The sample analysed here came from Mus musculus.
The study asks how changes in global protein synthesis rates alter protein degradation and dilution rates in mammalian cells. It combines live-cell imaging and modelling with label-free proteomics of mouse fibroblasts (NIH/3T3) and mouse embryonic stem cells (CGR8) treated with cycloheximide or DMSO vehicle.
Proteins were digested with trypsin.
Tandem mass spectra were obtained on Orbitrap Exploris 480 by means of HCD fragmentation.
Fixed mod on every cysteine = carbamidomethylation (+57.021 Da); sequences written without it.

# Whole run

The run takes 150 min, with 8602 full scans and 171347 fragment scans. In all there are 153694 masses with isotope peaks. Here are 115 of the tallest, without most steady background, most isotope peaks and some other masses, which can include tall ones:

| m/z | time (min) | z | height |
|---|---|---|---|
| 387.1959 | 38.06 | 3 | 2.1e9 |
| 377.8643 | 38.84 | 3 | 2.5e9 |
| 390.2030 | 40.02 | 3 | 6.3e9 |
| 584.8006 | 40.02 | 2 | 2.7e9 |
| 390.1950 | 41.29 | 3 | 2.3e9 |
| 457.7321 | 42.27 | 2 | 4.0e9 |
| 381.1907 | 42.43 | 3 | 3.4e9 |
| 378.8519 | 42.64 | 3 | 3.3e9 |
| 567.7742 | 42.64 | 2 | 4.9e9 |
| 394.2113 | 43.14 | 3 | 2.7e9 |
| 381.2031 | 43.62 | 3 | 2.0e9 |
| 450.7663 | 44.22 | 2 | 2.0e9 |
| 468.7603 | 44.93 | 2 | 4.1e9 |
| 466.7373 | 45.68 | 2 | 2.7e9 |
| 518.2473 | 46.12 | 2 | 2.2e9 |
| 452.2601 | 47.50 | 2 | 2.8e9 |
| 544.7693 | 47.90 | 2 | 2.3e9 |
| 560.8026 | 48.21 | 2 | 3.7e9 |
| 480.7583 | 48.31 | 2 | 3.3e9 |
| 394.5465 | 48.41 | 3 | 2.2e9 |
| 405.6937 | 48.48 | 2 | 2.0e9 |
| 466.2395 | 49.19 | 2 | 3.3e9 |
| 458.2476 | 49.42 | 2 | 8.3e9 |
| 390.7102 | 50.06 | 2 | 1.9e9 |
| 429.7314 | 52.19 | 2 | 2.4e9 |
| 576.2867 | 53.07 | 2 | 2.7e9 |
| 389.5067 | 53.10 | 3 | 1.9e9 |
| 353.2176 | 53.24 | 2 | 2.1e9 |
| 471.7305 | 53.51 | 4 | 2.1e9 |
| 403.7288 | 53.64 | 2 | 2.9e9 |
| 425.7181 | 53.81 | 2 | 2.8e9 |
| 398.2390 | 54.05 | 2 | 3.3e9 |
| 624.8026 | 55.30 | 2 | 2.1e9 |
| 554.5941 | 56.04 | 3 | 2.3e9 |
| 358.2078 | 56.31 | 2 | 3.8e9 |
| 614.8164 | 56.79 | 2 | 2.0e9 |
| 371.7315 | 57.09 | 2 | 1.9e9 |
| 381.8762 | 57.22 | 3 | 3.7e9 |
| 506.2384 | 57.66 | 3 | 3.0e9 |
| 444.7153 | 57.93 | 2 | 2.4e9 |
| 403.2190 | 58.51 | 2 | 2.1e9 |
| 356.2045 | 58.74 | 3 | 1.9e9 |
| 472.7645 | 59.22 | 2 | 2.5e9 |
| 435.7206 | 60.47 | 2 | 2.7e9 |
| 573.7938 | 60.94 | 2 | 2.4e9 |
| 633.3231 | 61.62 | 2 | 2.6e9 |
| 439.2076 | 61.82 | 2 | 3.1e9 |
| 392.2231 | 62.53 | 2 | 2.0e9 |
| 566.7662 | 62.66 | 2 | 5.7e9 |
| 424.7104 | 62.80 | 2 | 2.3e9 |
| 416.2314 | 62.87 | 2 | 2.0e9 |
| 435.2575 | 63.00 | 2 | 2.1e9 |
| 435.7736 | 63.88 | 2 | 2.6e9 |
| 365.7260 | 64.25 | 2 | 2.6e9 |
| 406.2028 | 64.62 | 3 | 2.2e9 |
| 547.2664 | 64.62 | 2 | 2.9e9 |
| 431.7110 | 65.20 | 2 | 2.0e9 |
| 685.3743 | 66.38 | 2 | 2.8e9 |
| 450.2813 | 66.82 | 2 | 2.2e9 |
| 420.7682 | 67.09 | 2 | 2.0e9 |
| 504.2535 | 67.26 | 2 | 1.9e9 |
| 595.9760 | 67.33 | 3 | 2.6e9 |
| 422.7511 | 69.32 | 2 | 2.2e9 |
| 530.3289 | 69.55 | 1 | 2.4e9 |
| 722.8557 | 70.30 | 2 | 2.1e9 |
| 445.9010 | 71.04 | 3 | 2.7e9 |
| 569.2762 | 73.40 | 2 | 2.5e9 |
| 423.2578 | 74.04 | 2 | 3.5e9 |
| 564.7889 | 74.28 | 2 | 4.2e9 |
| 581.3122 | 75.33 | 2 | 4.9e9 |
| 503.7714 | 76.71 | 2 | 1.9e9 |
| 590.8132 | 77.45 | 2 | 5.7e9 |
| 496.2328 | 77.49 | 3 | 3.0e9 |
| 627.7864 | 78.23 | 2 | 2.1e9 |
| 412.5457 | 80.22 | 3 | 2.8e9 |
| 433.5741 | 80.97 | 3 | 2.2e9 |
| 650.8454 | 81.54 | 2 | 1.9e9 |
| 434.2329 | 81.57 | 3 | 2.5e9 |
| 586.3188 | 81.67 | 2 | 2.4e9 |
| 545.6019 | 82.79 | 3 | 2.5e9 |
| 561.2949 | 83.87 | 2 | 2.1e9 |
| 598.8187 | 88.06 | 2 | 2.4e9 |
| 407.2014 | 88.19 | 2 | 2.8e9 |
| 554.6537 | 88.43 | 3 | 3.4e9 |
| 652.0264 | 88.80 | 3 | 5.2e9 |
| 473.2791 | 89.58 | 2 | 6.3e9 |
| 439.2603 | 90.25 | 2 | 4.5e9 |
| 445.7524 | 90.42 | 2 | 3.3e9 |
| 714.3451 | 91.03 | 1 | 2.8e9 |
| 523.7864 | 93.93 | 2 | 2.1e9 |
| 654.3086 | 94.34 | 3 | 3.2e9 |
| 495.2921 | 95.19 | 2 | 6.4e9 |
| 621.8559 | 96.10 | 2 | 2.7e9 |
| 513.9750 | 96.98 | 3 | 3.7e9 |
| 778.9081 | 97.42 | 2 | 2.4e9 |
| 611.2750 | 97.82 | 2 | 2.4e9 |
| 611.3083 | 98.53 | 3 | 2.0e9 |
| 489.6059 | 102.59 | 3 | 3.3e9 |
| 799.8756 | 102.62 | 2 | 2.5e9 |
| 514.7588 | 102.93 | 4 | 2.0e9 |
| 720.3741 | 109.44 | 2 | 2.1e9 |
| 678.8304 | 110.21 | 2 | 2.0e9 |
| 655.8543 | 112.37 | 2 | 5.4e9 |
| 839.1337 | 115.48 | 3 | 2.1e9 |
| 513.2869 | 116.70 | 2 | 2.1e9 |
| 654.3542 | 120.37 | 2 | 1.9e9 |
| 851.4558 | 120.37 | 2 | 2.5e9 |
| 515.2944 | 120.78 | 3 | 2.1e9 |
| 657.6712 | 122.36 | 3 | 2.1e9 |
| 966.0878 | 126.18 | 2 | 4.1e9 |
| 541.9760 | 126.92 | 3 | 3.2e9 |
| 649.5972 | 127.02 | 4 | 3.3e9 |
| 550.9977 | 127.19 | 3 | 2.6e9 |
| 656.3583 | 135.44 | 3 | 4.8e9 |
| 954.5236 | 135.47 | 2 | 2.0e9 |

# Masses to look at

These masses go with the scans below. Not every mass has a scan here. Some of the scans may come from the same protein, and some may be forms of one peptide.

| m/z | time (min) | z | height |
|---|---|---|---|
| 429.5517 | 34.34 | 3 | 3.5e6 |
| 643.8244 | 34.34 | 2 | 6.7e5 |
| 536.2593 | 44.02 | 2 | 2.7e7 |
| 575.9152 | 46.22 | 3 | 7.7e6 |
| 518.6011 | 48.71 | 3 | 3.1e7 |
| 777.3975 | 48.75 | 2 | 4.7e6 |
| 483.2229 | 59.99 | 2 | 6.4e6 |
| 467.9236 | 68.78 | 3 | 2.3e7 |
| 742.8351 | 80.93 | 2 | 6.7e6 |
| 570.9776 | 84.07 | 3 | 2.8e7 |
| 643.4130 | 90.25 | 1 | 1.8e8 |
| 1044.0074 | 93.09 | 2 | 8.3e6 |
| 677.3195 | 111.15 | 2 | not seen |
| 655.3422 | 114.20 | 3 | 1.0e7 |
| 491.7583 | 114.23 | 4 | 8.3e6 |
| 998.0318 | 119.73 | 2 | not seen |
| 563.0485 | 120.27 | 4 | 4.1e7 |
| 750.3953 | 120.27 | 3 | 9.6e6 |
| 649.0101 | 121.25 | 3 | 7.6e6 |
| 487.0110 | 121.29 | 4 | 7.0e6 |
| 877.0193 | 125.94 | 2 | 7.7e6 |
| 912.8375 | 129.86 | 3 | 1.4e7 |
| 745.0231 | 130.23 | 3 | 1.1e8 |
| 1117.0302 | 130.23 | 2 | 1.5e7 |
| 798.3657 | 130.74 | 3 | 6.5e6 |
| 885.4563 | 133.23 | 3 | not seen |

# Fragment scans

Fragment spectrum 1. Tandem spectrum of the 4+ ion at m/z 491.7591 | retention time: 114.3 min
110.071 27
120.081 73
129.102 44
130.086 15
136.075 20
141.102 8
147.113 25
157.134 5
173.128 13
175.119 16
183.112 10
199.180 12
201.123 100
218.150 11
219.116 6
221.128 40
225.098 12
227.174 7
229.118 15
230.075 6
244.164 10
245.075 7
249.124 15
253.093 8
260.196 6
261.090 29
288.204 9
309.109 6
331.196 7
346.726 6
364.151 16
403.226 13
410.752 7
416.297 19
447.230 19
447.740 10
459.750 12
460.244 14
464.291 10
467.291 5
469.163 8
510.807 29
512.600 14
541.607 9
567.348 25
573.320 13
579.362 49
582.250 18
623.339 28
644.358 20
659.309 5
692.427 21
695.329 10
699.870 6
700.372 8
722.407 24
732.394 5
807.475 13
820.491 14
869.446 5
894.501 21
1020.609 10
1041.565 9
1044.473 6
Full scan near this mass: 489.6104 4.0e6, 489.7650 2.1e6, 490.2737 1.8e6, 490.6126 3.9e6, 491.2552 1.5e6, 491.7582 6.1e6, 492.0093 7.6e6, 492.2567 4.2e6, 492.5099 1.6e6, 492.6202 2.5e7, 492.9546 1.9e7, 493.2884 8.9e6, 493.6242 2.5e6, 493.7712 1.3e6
Marked peaks: 175.119 y1 | 288.204 y2 | 416.297 y3 | 579.362 y4 | 346.726 y5^2 | 807.475 y6 | 894.501 y7 | 1041.565 y8 | 699.870 y11^2 | 512.600 y12^3 | 541.607 y13^3 | 229.118 b2 | 201.123 a2 | 110.071 immonium H | 120.081 immonium F | 136.075 immonium Y | 700.372 y11^2 iso1
Sequence: DLISHDELFSDIYKIR, 0.99
From: Translationally-controlled tumor protein (Tpt1, P63028)

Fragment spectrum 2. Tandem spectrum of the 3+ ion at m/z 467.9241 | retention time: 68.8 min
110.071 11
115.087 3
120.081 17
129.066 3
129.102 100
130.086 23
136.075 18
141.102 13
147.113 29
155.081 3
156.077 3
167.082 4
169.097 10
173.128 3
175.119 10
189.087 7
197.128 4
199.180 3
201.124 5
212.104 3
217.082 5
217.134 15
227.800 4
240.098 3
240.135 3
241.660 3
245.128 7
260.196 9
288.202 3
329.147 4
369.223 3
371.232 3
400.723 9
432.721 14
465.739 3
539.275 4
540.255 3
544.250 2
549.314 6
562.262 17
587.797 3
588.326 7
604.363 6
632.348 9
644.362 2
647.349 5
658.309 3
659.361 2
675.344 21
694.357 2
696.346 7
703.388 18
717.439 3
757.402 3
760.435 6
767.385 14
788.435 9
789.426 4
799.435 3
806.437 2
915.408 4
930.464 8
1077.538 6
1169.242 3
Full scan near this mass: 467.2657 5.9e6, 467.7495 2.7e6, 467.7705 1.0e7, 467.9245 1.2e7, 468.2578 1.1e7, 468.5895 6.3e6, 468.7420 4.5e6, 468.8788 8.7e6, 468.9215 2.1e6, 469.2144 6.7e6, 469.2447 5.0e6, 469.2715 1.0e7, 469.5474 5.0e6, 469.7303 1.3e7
Marked peaks: 147.113 y1 | 260.196 y2 | 588.326 y5 | 659.361 y6 | 799.435 y8 | 930.464 y9 | 465.739 y9^2 | 1077.538 y10 | 539.275 y10^2 | 587.797 y11^2 | 129.102 y1-18 | 130.086 y1-17 | 371.232 y3-17 | 212.104 T[-18.0106]GA internal | 329.147 AEQ internal | 120.081 immonium F
Sequence: VKPFMT[-18.0106]GAAEQIK, 0.85
From: Translationally-controlled tumor protein (Tpt1, P63028)

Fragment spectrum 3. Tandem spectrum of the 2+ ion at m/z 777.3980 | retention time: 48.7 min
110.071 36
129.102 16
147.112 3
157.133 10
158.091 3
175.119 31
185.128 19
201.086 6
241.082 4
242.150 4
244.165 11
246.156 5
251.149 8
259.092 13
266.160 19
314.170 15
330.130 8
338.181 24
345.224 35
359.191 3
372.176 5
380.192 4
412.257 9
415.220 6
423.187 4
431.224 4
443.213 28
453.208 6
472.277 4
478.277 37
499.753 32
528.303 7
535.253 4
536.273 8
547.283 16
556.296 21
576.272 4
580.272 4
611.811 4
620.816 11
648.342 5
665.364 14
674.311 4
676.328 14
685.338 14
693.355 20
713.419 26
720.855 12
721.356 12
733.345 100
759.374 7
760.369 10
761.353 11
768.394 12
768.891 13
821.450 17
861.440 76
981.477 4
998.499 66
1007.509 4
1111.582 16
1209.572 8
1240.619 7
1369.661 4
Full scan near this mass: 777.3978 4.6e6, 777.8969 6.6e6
Marked peaks: 175.119 y1 | 246.156 y2 | 345.224 y3 | 547.283 y5 | 676.328 y6 | 733.345 y7 | 861.440 y8 | 431.224 y8^2 | 998.499 y9 | 499.753 y9^2 | 1111.582 y10 | 1240.619 y11 | 620.816 y11^2 | 1369.661 y12 | 685.338 y12^2 | 720.855 y13^2 | 185.128 b2 | 314.170 b3 | 443.213 b4 | 556.296 b5 | 693.355 b6 | 821.450 b7 | 1007.509 b9 | 1209.572 b11 | 158.091 y1-17 | 981.477 y9-17 | 611.811 y11-18^2 | 157.133 a2 | 415.220 a4 | 528.303 a5 | 665.364 a6 | 768.394 parent-18^2 | 768.891 parent-17^2 | 201.086 AE internal | 241.082 EE-18 internal | 251.149 LH internal | 259.092 EE internal | 266.160 HK internal | 330.130 AEE internal | 372.176 EEL internal | 380.192 ELH internal | 110.071 immonium H | 721.356 y13^2 iso1
Sequence: LAEELHKGESDVAR, 0.99
From: MMS19 nucleotide excision repair protein homolog (Mms19, Q9D071)

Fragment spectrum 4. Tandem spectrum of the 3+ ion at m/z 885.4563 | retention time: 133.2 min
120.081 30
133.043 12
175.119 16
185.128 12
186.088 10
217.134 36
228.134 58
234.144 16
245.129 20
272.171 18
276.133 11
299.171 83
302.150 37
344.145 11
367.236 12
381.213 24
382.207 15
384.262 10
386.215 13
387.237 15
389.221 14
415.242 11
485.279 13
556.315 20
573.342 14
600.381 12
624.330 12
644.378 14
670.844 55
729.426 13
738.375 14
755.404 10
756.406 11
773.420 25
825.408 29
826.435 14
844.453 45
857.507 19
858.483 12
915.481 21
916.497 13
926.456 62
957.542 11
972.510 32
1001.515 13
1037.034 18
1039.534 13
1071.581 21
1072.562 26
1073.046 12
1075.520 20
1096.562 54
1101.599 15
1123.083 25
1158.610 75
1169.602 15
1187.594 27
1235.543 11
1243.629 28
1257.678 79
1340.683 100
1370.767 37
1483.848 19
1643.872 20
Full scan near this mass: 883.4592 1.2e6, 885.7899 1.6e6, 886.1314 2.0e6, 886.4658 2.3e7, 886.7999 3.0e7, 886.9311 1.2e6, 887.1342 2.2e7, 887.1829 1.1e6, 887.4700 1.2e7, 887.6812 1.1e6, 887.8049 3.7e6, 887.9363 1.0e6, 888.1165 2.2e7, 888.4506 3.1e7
Marked peaks: 175.119 y1 | 600.381 y6 | 729.426 y7 | 915.481 y9 | 1075.520 y10 | 1235.543 y11 | 299.171 b4 | 1169.602 y21-18^2 | 133.043 immonium C(cam)
Sequence: AGIGLLEVVLEPDLCCGEEAALAVR, 0.90
From: Glutamyl-tRNA(Gln) amidotransferase subunit B, mitochondrial (Gatb, Q99JT1)
Apparently also in the isolation window: INALTAASEAACLIVSVDETIKNPR, 3+, precursor 886.14. Ions: 228.134 b2 | 272.171 y2 | 386.215 y3 | 972.510 y8 | 1071.581 y9 | 1158.610 y10 | 1257.678 y11 | 1370.767 y12 | 1483.848 y13 | 1643.872 y14

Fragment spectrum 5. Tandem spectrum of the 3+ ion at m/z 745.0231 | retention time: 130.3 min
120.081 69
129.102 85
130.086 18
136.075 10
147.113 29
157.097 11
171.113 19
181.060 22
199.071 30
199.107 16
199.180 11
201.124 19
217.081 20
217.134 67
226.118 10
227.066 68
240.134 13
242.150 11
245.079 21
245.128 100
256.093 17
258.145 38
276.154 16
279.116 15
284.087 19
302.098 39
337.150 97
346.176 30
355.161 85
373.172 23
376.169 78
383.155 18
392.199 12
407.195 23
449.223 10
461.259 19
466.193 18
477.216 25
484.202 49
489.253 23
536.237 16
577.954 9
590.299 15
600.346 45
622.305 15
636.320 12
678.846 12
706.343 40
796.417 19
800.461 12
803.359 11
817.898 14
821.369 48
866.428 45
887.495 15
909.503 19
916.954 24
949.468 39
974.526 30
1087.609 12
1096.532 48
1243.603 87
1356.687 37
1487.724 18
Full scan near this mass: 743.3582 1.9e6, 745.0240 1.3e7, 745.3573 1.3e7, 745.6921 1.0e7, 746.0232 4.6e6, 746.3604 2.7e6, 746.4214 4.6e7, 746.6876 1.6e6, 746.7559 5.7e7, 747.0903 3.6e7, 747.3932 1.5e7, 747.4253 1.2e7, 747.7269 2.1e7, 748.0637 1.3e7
Marked peaks: 147.113 y1 | 276.154 y2 | 407.195 y3 | 536.237 y4 | 706.343 y6 | 821.369 y7 | 949.468 y8 | 1096.532 y9 | 1243.603 y10 | 622.305 y10^2 | 1356.687 y11 | 678.846 y11^2 | 1487.724 y12 | 817.898 y13^2 | 866.428 y14^2 | 916.954 y15^2 | 245.079 b2 | 302.098 b3 | 129.102 y1-18 | 130.086 y1-17 | 258.145 y2-18 | 803.359 y7-18 | 227.066 b2-18 | 284.087 b3-18 | 383.155 b4-18 | 484.202 b5-18 | 217.081 a2 | 157.097 GV internal | 171.113 GL internal | 199.107 TP internal | 201.124 VT internal | 217.134 PF-28 internal | 245.128 PF internal | 279.116 FM internal | 346.176 TPF internal | 373.172 DGVT internal | 376.169 PFM internal | 392.199 FMI internal | 477.216 TPFM internal | 489.253 PFMI internal | 636.320 PFMIF internal | 120.081 immonium F
Sequence: EDGVTPFMIFFKDGLEMEK, 0.99
From: Translationally-controlled tumor protein (Tpt1, P63028)

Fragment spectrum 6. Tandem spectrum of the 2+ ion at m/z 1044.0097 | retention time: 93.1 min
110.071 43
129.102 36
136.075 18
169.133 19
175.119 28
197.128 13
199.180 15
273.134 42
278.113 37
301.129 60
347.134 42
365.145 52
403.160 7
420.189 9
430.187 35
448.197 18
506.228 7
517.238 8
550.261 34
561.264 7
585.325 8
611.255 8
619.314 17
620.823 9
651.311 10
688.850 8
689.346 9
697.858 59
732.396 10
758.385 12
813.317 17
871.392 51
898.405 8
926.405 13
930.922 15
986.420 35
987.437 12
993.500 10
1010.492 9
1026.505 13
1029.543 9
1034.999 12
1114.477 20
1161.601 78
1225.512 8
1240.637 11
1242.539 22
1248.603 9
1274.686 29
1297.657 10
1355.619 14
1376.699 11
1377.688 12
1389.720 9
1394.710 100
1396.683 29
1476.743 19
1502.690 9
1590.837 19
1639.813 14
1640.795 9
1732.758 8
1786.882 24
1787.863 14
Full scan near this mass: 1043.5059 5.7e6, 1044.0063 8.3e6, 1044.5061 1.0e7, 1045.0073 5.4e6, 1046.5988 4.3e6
Marked peaks: 175.119 y1 | 993.500 y8 | 1161.601 y10 | 1274.686 y11 | 1389.720 y12 | 1476.743 y13 | 1639.813 y14 | 1786.882 y15 | 301.129 b2 | 448.197 b3 | 611.255 b4 | 813.317 b6 | 926.405 b7 | 430.187 b3-18 | 273.134 a2 | 898.405 a7 | 1034.999 parent-18^2 | 420.189 AGYQ internal | 517.238 PAGYQ internal | 110.071 immonium H | 136.075 immonium Y
Sequence: HYFYSDLPAGYQITQQR, 0.90
From: Glutamyl-tRNA(Gln) amidotransferase subunit B, mitochondrial (Gatb, Q99JT1)

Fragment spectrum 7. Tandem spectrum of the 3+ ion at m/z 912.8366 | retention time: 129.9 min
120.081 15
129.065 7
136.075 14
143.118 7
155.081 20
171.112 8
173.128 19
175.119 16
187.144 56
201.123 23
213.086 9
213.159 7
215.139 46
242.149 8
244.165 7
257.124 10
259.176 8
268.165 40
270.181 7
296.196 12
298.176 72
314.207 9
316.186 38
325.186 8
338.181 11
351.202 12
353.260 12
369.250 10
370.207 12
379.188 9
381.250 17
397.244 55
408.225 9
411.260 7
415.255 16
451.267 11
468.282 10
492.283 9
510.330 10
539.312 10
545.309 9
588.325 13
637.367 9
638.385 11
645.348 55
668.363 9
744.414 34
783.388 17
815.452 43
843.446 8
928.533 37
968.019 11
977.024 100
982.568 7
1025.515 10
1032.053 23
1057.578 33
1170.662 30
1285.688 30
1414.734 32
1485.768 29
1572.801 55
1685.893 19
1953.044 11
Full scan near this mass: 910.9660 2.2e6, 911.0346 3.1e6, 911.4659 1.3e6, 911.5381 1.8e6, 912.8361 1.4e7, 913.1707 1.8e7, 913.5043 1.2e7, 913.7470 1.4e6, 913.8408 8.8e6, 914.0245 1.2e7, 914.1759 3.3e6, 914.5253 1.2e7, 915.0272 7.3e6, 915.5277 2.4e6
Marked peaks: 175.119 y1 | 338.181 y2 | 451.267 y3 | 588.325 y4 | 645.348 y5 | 744.414 y6 | 815.452 y7 | 928.533 y8 | 1057.578 y9 | 1170.662 y10 | 1285.688 y11 | 1414.734 y12 | 1485.768 y13 | 1572.801 y14 | 1685.893 y15 | 843.446 y15^2 | 1953.044 y18 | 977.024 y18^2 | 215.139 b2 | 316.186 b3 | 415.255 b4 | 968.019 y18-18^2 | 1032.053 y19-18^2 | 298.176 b3-18 | 397.244 b4-18 | 510.330 b5-18 | 638.385 b7-18 | 187.144 a2 | 129.065 GA internal | 143.118 LG-28 internal | 155.081 PG internal | 171.112 LG internal | 173.128 TV-28 internal | 201.123 TV internal | 213.159 VL internal | 242.149 LGA internal | 257.124 GAQ internal | 268.165 PGL internal | 270.181 VLG internal | 296.196 LTV-18 internal | 314.207 LTV internal | 370.207 LGAQ internal | 381.250 PGLL internal | 468.282 PGLLS internal | 136.075 immonium Y
Sequence: TLTVLGAQPGLLSAEDLELAVGHLYR, 0.99
From: MMS19 nucleotide excision repair protein homolog (Mms19, Q9D071)

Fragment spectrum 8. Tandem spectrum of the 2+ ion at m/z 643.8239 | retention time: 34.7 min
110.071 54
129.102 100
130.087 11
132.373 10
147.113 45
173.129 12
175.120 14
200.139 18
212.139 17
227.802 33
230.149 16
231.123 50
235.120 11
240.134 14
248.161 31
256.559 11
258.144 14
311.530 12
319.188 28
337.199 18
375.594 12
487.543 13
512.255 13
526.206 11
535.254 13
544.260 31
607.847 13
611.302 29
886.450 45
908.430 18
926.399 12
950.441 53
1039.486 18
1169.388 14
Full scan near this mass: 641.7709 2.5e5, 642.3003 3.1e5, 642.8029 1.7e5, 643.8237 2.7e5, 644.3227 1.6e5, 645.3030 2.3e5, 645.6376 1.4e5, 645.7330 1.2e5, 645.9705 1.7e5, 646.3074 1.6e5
Marked peaks: 147.113 y1 | 248.161 y2 | 950.441 y8 | 544.260 y9^2 | 200.139 b2 | 337.199 b3 | 926.399 b8 | 1039.486 b9 | 129.102 y1-18 | 130.087 y1-17 | 230.149 y2-18 | 886.450 y8-64 | 512.255 y9-64^2 | 535.254 y9-18^2 | 319.188 b3-18 | 235.120 HP internal | 110.071 immonium H
Sequence: AKHPM[+15.9949]DTEITK, 0.99
From: AP-2 complex subunit alpha-2 (Ap2a2, P17427)

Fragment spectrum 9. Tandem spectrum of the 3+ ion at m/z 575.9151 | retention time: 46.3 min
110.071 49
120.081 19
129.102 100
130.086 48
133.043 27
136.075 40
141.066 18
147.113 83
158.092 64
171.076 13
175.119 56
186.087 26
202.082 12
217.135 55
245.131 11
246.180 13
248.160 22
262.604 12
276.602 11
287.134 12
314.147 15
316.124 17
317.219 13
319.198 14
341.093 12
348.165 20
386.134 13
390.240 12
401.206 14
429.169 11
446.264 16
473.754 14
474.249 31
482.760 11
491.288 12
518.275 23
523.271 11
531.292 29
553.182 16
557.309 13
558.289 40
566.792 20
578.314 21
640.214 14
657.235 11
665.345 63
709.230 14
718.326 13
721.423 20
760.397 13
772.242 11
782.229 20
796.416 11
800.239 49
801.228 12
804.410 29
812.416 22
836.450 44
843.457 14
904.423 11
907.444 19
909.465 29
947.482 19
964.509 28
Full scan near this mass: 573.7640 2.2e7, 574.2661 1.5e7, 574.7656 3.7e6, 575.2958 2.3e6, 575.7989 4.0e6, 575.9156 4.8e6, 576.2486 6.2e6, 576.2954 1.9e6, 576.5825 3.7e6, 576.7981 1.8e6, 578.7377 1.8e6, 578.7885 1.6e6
Marked peaks: 147.113 y1 | 248.160 y2 | 319.198 y3 | 578.314 y6 | 665.345 y7 | 812.416 y8 | 909.465 y9 | 657.235 b6 | 129.102 y1-18 | 130.086 y1-17 | 553.182 b5-17 | 276.602 b5-18^2 | 640.214 b6-17 | 800.239 b7-17 | 110.071 immonium H | 120.081 immonium F | 133.043 immonium C(cam)
Sequence: QSCGHSCPFSSTAATK, 0.99
From: MMS19 nucleotide excision repair protein homolog (Mms19, Q9D071)
Apparently also in the isolation window: NAQDFKEAVK, 2+, precursor 575.30. Ions: 186.087 b2 | 246.180 y2 | 314.147 b3 | 317.219 y3 | 429.169 b4 | 721.423 y6 | 836.450 y7 | 964.509 y8

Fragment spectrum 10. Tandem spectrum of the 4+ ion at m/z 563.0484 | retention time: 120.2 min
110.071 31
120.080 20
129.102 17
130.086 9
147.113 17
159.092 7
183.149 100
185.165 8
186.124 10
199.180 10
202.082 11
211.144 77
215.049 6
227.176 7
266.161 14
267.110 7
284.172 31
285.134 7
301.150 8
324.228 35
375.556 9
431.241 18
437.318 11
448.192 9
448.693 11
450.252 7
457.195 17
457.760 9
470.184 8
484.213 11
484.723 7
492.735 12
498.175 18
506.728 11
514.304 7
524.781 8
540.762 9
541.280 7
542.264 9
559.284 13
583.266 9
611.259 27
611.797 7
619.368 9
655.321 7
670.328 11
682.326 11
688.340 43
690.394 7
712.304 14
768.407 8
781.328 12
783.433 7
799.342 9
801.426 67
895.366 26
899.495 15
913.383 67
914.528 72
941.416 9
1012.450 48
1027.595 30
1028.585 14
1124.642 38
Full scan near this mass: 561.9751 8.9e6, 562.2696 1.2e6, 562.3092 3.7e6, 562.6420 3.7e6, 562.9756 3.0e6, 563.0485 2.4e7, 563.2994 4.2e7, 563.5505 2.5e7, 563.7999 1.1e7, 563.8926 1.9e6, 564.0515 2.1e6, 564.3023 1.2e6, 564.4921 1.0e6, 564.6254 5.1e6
Marked peaks: 147.113 y1 | 284.172 y2 | 431.241 y3 | 688.340 y5 | 801.426 y6 | 457.760 y7^2 | 1027.595 y8 | 514.304 y8^2 | 1124.642 y9 | 375.556 y9^3 | 619.368 y10^2 | 498.175 b4 | 611.259 b5 | 712.304 b6 | 799.342 b7 | 913.383 b8 | 457.195 b8^2 | 1012.450 b9 | 506.728 b9^2 | 611.797 b11^2 | 129.102 y1-18 | 130.086 y1-17 | 266.161 y2-18 | 542.264 y4-17 | 670.328 y5-18 | 781.328 b7-18 | 895.366 b8-18 | 448.192 b8-18^2 | 470.184 a4 | 583.266 a5 | 183.149 LP-28 internal | 199.180 LL-28 internal | 202.082 SN internal | 211.144 LP internal | 227.176 LL internal | 267.110 EH internal | 285.134 FH internal | 301.150 SNV internal | 324.228 LPL internal | 110.071 immonium H | 120.080 immonium F
Sequence: ACEHLTSNVLPLLLEQFHK, 0.99
From: MMS19 nucleotide excision repair protein homolog (Mms19, Q9D071)

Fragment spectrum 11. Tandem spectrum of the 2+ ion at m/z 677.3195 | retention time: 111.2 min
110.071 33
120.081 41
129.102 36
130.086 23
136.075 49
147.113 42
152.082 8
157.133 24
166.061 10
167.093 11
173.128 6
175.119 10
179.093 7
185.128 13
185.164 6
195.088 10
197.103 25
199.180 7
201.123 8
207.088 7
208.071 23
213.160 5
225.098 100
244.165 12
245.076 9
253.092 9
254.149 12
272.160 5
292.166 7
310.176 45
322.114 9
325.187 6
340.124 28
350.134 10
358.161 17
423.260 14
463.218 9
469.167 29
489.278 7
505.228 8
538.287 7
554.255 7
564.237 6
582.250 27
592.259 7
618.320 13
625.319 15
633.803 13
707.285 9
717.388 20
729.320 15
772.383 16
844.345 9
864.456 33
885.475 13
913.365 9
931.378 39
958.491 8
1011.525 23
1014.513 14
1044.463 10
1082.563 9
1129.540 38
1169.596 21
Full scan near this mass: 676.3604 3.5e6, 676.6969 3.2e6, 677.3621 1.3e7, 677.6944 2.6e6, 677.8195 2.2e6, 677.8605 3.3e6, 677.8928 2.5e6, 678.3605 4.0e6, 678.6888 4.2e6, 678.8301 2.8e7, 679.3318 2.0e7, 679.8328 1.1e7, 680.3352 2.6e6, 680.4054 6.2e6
Marked peaks: 147.113 y1 | 310.176 y2 | 423.260 y3 | 538.287 y4 | 625.319 y5 | 772.383 y6 | 885.475 y7 | 1014.513 y8 | 1129.540 y9 | 633.803 y10^2 | 225.098 b2 | 340.124 b3 | 469.167 b4 | 582.250 b5 | 729.320 b6 | 931.378 b8 | 1044.463 b9 | 129.102 y1-18 | 130.086 y1-17 | 292.166 y2-18 | 207.088 b2-18 | 322.114 b3-18 | 564.237 b5-18 | 913.365 b8-18 | 197.103 a2 | 554.255 a5 | 245.076 DE internal | 253.092 HD internal | 350.134 FSD internal | 358.161 DEL internal | 463.218 LFSD internal | 505.228 DELF internal | 110.071 immonium H | 120.081 immonium F | 136.075 immonium Y
Sequence: SHDELFSDIYK, 0.99
From: Translationally-controlled tumor protein (Tpt1, P63028)

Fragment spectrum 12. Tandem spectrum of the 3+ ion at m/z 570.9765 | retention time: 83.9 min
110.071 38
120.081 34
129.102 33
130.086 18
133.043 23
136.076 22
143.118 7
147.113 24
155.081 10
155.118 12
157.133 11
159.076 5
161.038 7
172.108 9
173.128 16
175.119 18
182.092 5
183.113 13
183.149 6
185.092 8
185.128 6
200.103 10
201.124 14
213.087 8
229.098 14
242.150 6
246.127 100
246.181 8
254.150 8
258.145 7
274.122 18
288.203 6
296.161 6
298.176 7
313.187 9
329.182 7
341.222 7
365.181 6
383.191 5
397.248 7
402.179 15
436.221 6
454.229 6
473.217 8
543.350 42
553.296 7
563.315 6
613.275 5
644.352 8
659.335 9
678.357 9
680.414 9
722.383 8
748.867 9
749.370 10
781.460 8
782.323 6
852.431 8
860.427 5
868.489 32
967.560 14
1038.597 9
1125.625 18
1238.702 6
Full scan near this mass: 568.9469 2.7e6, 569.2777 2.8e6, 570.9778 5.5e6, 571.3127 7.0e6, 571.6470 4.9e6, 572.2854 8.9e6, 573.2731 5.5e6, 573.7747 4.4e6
Marked peaks: 147.113 y1 | 246.181 y2 | 543.350 y5 | 680.414 y6 | 781.460 y7 | 868.489 y8 | 967.560 y9 | 1038.597 y10 | 1125.625 y11 | 563.315 y11^2 | 1238.702 y12 | 274.122 b2 | 402.179 b3 | 473.217 b4 | 129.102 y1-18 | 130.086 y1-17 | 133.043 a1 | 246.127 a2 | 157.133 AL-28 internal | 159.076 SA internal | 172.108 QA-28 internal | 173.128 LS-28 internal | 183.113 LS-18 internal | 185.092 PS internal | 185.128 AL internal | 200.103 QA internal | 201.124 LS internal | 242.150 LQ internal | 258.145 SAV internal | 298.176 PSI internal | 313.187 LQA internal | 110.071 immonium H
Sequence: CLQALSAVSTHPSIVK, 0.99
From: MMS19 nucleotide excision repair protein homolog (Mms19, Q9D071)

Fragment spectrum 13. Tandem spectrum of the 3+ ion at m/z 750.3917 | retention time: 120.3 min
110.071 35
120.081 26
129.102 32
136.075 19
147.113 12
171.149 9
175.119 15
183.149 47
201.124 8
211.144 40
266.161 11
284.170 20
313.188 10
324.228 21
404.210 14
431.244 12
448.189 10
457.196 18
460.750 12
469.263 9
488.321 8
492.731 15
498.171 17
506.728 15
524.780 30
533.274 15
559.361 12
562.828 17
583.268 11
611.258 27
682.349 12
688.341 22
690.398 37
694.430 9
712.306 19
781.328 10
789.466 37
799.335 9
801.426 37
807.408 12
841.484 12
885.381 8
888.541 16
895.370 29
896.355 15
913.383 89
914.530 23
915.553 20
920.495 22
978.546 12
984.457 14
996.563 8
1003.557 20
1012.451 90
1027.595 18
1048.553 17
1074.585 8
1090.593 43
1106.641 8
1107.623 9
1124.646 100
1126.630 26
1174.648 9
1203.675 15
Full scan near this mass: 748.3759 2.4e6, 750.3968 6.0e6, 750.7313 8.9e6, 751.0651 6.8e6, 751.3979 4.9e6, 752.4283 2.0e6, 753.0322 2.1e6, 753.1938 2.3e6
Same neutral mass as scan 10, in a different charge state and at about the same time. Shared peaks include that scan's b9^2, y1, y2, y3, y5, y6, y8 and y9.
Marked peaks: 147.113 y1 | 284.170 y2 | 431.244 y3 | 688.341 y5 | 801.426 y6 | 1027.595 y8 | 1124.646 y9 | 562.828 y9^2 | 498.171 b4 | 611.258 b5 | 712.306 b6 | 799.335 b7 | 913.383 b8 | 457.196 b8^2 | 1012.451 b9 | 506.728 b9^2 | 129.102 y1-18 | 266.161 y2-18 | 1106.641 y9-18 | 1107.623 y9-17 | 781.328 b7-18 | 895.370 b8-18 | 896.355 b8-17 | 448.189 b8-18^2 | 583.268 a5 | 984.457 a9 | 183.149 LP-28 internal | 211.144 LP internal | 324.228 LPL internal | 110.071 immonium H | 120.081 immonium F
Sequence: ACEHLTSNVLPLLLEQFHK, 0.99
From: MMS19 nucleotide excision repair protein homolog (Mms19, Q9D071)
Apparently also in the isolation window: KVQHQDALQISDVVMASLLR, 3+, precursor 751.08. Ions: 175.119 y1 | 488.321 y4 | 690.398 y6 | 789.466 y7 | 807.408 b7 | 920.495 b8 | 1003.557 y9 | 1048.553 b9 | 1090.593 y10 | 1203.675 y11

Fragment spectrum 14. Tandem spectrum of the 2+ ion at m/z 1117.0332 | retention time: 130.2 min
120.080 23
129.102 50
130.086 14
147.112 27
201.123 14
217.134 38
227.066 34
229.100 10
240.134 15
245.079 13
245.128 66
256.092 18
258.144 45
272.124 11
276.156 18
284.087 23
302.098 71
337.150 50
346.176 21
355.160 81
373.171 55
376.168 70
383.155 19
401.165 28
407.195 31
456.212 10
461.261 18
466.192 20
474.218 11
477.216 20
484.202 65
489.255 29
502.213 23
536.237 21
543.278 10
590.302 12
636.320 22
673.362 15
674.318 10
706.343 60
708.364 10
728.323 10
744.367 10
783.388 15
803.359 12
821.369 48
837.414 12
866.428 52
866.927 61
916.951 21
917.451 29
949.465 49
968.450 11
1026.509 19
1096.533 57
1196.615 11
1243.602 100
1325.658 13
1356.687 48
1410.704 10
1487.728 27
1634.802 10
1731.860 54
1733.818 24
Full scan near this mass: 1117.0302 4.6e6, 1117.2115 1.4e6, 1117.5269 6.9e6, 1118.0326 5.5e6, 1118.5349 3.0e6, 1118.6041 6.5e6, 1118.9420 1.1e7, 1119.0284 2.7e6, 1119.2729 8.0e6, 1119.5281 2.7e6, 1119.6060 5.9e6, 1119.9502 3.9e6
The same neutral mass as scan 5, at another charge and at about the same time. Recurring here: that scan's y7, y8, y9, y10, y11, y12, y14^2 and y15^2.
Marked peaks: 147.112 y1 | 276.156 y2 | 407.195 y3 | 536.237 y4 | 706.343 y6 | 821.369 y7 | 949.465 y8 | 1096.533 y9 | 1243.602 y10 | 1356.687 y11 | 1487.728 y12 | 744.367 y12^2 | 1634.802 y13 | 1731.860 y14 | 866.428 y14^2 | 916.951 y15^2 | 245.079 b2 | 302.098 b3 | 401.165 b4 | 502.213 b5 | 129.102 y1-18 | 130.086 y1-17 | 258.144 y2-18 | 803.359 y7-18 | 227.066 b2-18 | 284.087 b3-18 | 383.155 b4-18 | 484.202 b5-18 | 728.323 b7-18 | 373.171 a4 | 474.218 a5 | 201.123 VT internal | 217.134 PF-28 internal | 245.128 PF internal | 272.124 DGV internal | 346.176 TPF internal | 376.168 PFM internal | 477.216 TPFM internal | 489.255 PFMI internal | 636.320 PFMIF internal | 783.388 PFMIFF internal | 120.080 immonium F | 866.927 y14^2 iso1 | 917.451 y15^2 iso1
Sequence: EDGVTPFMIFFKDGLEMEK, 0.99
From: Translationally-controlled tumor protein (Tpt1, P63028)

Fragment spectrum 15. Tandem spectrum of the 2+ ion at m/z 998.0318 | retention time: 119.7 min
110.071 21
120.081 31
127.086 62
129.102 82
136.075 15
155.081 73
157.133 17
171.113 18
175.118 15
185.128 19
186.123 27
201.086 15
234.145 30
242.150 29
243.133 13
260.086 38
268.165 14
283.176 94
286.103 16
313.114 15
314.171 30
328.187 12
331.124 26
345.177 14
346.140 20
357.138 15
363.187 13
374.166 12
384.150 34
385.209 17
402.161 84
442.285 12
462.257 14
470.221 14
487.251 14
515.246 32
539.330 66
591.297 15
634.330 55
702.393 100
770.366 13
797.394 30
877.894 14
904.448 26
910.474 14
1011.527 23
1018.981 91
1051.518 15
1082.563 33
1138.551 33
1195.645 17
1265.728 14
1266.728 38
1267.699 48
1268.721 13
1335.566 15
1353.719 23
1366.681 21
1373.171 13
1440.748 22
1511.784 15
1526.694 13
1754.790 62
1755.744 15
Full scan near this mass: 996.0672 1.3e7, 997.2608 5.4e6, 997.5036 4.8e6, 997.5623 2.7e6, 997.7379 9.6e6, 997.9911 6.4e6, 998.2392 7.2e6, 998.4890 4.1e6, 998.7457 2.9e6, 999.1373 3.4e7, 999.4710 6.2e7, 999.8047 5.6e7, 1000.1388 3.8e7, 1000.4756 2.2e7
Marked peaks: 175.118 y1 | 634.330 y6 | 797.394 y7 | 910.474 y8 | 1011.527 y9 | 1082.563 y10 | 1195.645 y11 | 1353.719 y13 | 1440.748 y14 | 1511.784 y15 | 171.113 b2 | 242.150 b3 | 120.081 immonium F | 136.075 immonium Y
Sequence: VAALEASGTLATLYPGAFSR, 0.99
From: MMS19 nucleotide excision repair protein homolog (Mms19, Q9D071)

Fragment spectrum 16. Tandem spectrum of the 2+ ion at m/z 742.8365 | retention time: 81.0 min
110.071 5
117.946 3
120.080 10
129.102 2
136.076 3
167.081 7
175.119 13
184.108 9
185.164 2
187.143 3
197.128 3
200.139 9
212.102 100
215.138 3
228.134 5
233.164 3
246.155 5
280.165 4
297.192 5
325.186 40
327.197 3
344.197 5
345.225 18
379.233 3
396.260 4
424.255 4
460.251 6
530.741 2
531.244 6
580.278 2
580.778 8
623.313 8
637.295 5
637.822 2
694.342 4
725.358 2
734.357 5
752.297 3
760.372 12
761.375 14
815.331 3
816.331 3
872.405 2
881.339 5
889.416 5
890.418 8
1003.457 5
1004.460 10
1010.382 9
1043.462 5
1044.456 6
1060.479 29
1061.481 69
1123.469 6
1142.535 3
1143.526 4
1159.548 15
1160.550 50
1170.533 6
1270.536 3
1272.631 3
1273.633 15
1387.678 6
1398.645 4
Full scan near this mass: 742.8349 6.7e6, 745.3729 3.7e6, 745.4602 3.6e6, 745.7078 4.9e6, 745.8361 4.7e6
Marked peaks: 175.119 y1 | 752.297 y6 | 881.339 y7 | 1010.382 y8 | 1123.469 y9 | 1270.536 y10 | 215.138 b2 | 197.128 b2-18 | 344.197 b3-18 | 187.143 a2 | 120.080 immonium F
Sequence: LTFLEEDSQSCR, 0.90
From: MMS19 nucleotide excision repair protein homolog (Mms19, Q9D071)

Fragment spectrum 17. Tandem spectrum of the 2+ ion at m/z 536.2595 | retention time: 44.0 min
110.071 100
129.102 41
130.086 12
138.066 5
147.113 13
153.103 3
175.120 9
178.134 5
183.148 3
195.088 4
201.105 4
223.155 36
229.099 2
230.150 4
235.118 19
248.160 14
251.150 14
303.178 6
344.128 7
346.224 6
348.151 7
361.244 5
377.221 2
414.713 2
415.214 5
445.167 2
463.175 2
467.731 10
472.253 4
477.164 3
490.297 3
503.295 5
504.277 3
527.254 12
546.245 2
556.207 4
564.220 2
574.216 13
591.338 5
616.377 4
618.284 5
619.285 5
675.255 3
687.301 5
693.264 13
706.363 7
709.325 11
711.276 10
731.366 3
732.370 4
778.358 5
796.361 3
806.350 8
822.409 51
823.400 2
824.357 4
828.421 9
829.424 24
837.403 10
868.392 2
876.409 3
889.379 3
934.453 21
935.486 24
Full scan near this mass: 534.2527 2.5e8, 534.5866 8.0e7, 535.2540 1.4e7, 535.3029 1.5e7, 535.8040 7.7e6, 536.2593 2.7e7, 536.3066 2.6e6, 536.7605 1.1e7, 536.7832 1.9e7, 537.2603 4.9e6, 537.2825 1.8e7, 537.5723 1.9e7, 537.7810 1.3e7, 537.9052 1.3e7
Against scan 8, this peptide measures about 215.13 Da lighter. Recurring here: scan 8's y1 and y2. Moved by the same mass: scan 8's b8 to 711.276 (b6 here), b9 to 824.357 (b7 here).
Marked peaks: 147.113 y1 | 248.160 y2 | 361.244 y3 | 591.338 y5 | 706.363 y6 | 837.403 y7 | 934.453 y8 | 467.731 y8^2 | 235.118 b2 | 711.276 b6 | 824.357 b7 | 129.102 y1-18 | 130.086 y1-17 | 230.150 y2-18 | 348.151 b3-18 | 463.175 b4-18 | 564.220 b5-18 | 693.264 b6-18 | 806.350 b7-18 | 796.361 a7 | 527.254 parent-18^2 | 201.105 PM-28 internal | 229.099 PM internal | 344.128 PMD internal | 477.164 MDTE internal | 574.216 PMDTE internal | 687.301 PMDTEI internal | 110.071 immonium H
Sequence: HPMDTEITK, 0.99
From: AP-2 complex subunit alpha-2 (Ap2a2, P17427)

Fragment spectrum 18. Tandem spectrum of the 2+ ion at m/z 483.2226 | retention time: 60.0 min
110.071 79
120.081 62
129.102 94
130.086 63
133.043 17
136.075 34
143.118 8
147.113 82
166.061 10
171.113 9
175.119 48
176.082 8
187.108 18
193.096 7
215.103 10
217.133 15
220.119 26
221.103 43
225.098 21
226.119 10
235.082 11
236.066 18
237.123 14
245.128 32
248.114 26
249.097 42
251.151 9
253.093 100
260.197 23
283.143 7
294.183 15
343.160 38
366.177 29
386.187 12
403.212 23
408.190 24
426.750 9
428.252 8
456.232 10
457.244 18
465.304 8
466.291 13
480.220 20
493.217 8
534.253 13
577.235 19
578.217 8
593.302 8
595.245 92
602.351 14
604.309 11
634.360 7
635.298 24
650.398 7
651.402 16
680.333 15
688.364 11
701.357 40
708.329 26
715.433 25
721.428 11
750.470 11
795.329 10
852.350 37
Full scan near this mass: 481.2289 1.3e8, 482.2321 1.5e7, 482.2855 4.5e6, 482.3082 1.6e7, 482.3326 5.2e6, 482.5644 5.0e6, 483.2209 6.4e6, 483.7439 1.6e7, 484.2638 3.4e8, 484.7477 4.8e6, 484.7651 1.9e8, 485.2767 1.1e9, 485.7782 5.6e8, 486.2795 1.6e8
Marked peaks: 175.119 y1 | 403.212 y3 | 534.253 y4 | 635.298 y5 | 795.329 y6 | 852.350 y7 | 171.113 b2 | 386.187 y3-17 | 143.118 a2 | 133.043 immonium C(cam)
Sequence: LGCTMPMR, 0.90
From: Glutamyl-tRNA(Gln) amidotransferase subunit B, mitochondrial (Gatb, Q99JT1)

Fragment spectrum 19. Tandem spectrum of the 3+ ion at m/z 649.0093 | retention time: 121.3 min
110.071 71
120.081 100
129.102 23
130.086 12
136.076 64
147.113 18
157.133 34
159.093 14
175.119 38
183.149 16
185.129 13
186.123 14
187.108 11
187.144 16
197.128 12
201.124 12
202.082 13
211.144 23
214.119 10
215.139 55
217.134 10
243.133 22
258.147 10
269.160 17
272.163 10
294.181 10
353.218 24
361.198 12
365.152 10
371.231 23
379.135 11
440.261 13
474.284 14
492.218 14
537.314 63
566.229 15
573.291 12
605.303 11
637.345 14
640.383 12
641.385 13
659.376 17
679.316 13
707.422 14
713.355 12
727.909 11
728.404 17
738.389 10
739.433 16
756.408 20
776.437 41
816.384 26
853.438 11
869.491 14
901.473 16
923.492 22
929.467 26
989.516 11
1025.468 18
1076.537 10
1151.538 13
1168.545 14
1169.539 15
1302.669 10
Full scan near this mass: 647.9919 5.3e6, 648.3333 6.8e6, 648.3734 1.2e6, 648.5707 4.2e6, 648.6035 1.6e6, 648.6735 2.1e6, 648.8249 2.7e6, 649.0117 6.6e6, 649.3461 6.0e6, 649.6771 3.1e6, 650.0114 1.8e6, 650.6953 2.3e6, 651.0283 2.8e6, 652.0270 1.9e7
Marked peaks: 147.113 y1 | 641.385 y5 | 756.408 y6 | 869.491 y7 | 816.384 b8 | 929.467 b9 | 1076.537 b10 | 129.102 y1-18 | 130.086 y1-17 | 901.473 a9 | 110.071 immonium H | 120.081 immonium F
Sequence: ASDLRDTGIFLDLMHLK, 0.90
From: X-ray repair cross-complementing protein 6 (Xrcc6, P23475)

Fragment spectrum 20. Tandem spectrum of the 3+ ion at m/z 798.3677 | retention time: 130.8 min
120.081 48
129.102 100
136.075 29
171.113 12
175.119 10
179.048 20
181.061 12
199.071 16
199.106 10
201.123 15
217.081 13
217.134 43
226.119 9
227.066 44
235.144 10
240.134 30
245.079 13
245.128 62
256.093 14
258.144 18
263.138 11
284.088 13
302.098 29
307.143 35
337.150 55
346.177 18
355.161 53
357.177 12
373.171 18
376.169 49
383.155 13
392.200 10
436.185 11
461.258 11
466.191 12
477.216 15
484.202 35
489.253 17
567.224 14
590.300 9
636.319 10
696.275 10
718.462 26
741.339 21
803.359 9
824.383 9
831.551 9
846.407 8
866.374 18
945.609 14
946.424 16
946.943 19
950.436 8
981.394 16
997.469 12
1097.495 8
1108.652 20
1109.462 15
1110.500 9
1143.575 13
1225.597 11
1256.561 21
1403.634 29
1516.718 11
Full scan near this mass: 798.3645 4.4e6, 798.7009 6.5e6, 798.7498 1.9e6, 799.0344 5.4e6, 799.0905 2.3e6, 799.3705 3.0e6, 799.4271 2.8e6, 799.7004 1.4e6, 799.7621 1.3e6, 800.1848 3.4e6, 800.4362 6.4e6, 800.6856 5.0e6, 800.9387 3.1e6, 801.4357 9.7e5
Against scan 14, the neutral mass is about 160.03 Da heavier. Shared peaks include scan 14's b2 and b3. Moved by the same mass: scan 14's y1 to 307.143 (y2 here), y2 to 436.185 (y3 here), y3 to 567.224 (y4 here), y4 to 696.275 (y5 here), y6 to 866.374 (y7 here).
Marked peaks: 179.048 y1 | 307.143 y2 | 436.185 y3 | 567.224 y4 | 696.275 y5 | 866.374 y7 | 981.394 y8 | 1256.561 y10 | 1403.634 y11 | 1516.718 y12 | 824.383 y13^2 | 245.079 b2 | 302.098 b3 | 227.066 b2-18 | 284.088 b3-18 | 383.155 b4-18 | 484.202 b5-18 | 217.081 a2 | 240.134 GVT-18 internal | 258.144 GVT internal | 346.177 TPF internal | 373.171 DGVT internal | 376.169 PFM internal | 392.200 FMI internal | 477.216 TPFM internal | 489.253 PFMI internal | 636.319 PFMIF internal | 120.081 immonium F
Sequence: EDGVTPFMIFFKDGLEMEKC, 0.99
From: Translationally-controlled tumor protein (Tpt1, P63028)

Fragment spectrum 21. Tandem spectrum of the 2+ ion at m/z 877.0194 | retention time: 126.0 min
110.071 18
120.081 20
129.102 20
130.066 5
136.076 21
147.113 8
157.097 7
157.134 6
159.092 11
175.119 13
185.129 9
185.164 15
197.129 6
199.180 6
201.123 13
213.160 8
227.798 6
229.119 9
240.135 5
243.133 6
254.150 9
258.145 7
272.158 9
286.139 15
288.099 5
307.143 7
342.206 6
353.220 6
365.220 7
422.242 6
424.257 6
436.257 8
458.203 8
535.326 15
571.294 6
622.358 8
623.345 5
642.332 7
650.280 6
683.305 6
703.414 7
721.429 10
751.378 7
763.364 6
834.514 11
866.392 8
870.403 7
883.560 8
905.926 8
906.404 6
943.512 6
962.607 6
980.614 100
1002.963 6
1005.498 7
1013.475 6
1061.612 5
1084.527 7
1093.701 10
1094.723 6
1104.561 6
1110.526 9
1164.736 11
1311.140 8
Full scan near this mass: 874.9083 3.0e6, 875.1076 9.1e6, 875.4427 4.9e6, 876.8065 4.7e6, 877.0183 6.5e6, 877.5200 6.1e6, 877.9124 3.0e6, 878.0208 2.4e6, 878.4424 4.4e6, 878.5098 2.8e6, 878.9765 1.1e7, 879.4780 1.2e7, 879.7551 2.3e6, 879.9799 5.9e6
Marked peaks: 147.113 y1 | 883.560 y9 | 980.614 y10 | 1093.701 y11 | 1164.736 y12 | 185.129 b2 | 272.158 b3 | 129.102 y1-18 | 962.607 y10-18 | 254.150 b3-18 | 571.294 b6-18 | 642.332 b7-18 | 157.134 a2 | 240.135 SVA-18 internal | 258.145 SVA internal | 365.220 LPPG internal | 436.257 PPGLA internal | 535.326 PPGLAV internal
Sequence: ALSMSVALPPGLAVSVLK, 0.90
From: MMS19 nucleotide excision repair protein homolog (Mms19, Q9D071)
Apparently also in the isolation window: VGEVTYVELLMDAEGK, 2+, precursor 876.94. Ions: 157.097 b2 | 286.139 b3 | 650.280 y6 | 763.364 y7 | 1005.498 y9 | 1104.561 y10

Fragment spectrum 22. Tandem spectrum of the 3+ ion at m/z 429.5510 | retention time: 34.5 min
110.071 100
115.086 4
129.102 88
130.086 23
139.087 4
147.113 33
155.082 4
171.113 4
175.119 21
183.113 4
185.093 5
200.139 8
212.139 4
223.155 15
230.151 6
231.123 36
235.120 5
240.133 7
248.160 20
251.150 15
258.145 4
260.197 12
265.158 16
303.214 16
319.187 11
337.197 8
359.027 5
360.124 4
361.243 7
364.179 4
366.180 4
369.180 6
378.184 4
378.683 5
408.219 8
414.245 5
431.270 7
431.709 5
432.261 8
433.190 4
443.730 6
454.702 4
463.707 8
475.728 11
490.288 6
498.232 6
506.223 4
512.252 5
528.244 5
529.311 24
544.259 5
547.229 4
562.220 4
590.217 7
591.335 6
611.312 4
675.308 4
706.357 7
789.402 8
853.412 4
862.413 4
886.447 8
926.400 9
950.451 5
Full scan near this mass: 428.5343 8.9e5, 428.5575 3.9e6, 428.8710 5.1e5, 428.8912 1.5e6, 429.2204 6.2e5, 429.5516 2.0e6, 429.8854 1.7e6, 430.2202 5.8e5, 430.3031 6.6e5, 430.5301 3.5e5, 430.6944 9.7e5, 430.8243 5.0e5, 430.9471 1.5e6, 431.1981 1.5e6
The same neutral mass as scan 8, in a different charge state and at about the same time. Shared peaks include scan 8's b2, b3, b8, y1, y2, y8 and y9^2.
Marked peaks: 147.113 y1 | 248.160 y2 | 361.243 y3 | 490.288 y4 | 591.335 y5 | 706.357 y6 | 950.451 y8 | 475.728 y8^2 | 544.259 y9^2 | 200.139 b2 | 337.197 b3 | 926.400 b8 | 463.707 b8^2 | 129.102 y1-18 | 130.086 y1-17 | 230.151 y2-18 | 789.402 y7-64 | 886.447 y8-64 | 443.730 y8-64^2 | 183.113 b2-17 | 319.187 b3-18 | 454.702 b8-18^2 | 408.219 parent-64^3 | 235.120 HP internal | 360.124 PM[+15.9949]D internal | 110.071 immonium H
Sequence: AKHPM[+15.9949]DTEITK, 0.99
From: AP-2 complex subunit alpha-2 (Ap2a2, P17427)

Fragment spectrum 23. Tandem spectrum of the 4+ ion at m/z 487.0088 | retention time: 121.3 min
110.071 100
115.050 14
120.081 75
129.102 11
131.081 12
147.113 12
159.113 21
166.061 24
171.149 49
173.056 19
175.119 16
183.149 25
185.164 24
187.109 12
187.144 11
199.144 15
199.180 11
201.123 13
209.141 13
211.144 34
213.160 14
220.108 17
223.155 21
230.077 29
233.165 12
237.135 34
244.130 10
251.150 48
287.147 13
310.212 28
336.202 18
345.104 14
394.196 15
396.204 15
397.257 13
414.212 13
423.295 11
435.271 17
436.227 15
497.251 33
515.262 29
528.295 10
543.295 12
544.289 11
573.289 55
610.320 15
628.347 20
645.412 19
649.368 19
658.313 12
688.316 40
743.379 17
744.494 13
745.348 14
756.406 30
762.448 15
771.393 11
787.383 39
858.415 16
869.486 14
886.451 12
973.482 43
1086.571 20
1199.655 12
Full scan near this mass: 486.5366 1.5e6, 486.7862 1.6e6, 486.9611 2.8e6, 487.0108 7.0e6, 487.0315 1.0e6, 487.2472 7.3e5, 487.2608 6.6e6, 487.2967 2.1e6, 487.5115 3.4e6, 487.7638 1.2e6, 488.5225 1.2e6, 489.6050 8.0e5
The same neutral mass as scan 19, in a different charge state and at about the same time. Shared peaks include scan 19's y1, y6 and y7.
Marked peaks: 147.113 y1 | 397.257 y3 | 528.295 y4 | 756.406 y6 | 869.486 y7 | 658.313 b6 | 129.102 y1-18 | 131.081 a2 | 110.071 immonium H | 120.081 immonium F
Sequence: ASDLRDTGIFLDLMHLK, 0.90
From: X-ray repair cross-complementing protein 6 (Xrcc6, P23475)
Apparently also in the isolation window: VVVHPLVLLSVVDHFNR, 4+, precursor 486.54. Ions: 175.119 y1 | 199.144 b2 | 435.271 b4 | 436.227 y3 | 573.289 y4 | 688.316 y5 | 787.383 y6 | 886.451 y7 | 973.482 y8 | 1086.571 y9 | 1199.655 y10

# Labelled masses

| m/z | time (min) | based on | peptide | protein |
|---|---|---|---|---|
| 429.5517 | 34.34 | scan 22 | AKHPM[+15.9949]DTEITK | Ap2a2 |
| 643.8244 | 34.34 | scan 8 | AKHPM[+15.9949]DTEITK | Ap2a2 |
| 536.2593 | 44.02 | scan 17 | HPMDTEITK | Ap2a2 |
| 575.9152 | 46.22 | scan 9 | QSCGHSCPFSSTAATK | Mms19 |
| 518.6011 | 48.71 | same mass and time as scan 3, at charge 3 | LAEELHKGESDVAR | Mms19 |
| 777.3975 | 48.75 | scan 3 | LAEELHKGESDVAR | Mms19 |
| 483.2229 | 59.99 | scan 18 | LGCTMPMR | Gatb |
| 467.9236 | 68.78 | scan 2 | VKPFMT[-18.0106]GAAEQIK | Tpt1 |
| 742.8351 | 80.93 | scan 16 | LTFLEEDSQSCR | Mms19 |
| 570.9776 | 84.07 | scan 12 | CLQALSAVSTHPSIVK | Mms19 |
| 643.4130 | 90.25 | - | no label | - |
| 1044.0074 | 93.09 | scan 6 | HYFYSDLPAGYQITQQR | Gatb |
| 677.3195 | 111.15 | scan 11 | SHDELFSDIYK | Tpt1 |
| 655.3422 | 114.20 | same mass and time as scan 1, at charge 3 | DLISHDELFSDIYKIR | Tpt1 |
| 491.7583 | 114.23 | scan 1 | DLISHDELFSDIYKIR | Tpt1 |
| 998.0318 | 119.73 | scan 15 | VAALEASGTLATLYPGAFSR | Mms19 |
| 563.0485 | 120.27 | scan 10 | ACEHLTSNVLPLLLEQFHK | Mms19 |
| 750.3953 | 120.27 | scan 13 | ACEHLTSNVLPLLLEQFHK | Mms19 |
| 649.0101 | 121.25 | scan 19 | ASDLRDTGIFLDLMHLK | Xrcc6 |
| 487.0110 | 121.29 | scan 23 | ASDLRDTGIFLDLMHLK | Xrcc6 |
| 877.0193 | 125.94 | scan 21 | ALSMSVALPPGLAVSVLK | Mms19 |
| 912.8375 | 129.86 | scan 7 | TLTVLGAQPGLLSAEDLELAVGHLYR | Mms19 |
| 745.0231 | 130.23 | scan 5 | EDGVTPFMIFFKDGLEMEK | Tpt1 |
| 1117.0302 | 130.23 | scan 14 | EDGVTPFMIFFKDGLEMEK | Tpt1 |
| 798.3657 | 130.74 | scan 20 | EDGVTPFMIFFKDGLEMEKC | Tpt1 |
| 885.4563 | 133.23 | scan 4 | AGIGLLEVVLEPDLCCGEEAALAVR | Gatb |

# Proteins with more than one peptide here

- Scans 1, 2, 5, 11, 14 and 20: 5 peptides of Translationally-controlled tumor protein (Tpt1, P63028). These scans cover residues 6-21, 111-123 and 153-172 of its 172 residues.
- Scans 3, 7, 9, 10, 12, 13, 15, 16 and 21: 8 peptides of MMS19 nucleotide excision repair protein homolog (Mms19, Q9D071). These scans cover residues 116-133, 386-404, 467-524, 530-543, 556-571 and 745-760 of its 1031 residues.
- Scans 4, 6 and 18: 3 peptides of Glutamyl-tRNA(Gln) amidotransferase subunit B, mitochondrial (Gatb, Q99JT1). These scans cover residues 140-156, 213-237 and 320-327 of its 557 residues.
- Scans 8, 17 and 22: 2 peptides of AP-2 complex subunit alpha-2 (Ap2a2, P17427). These scans cover residues 856-866 of its 938 residues.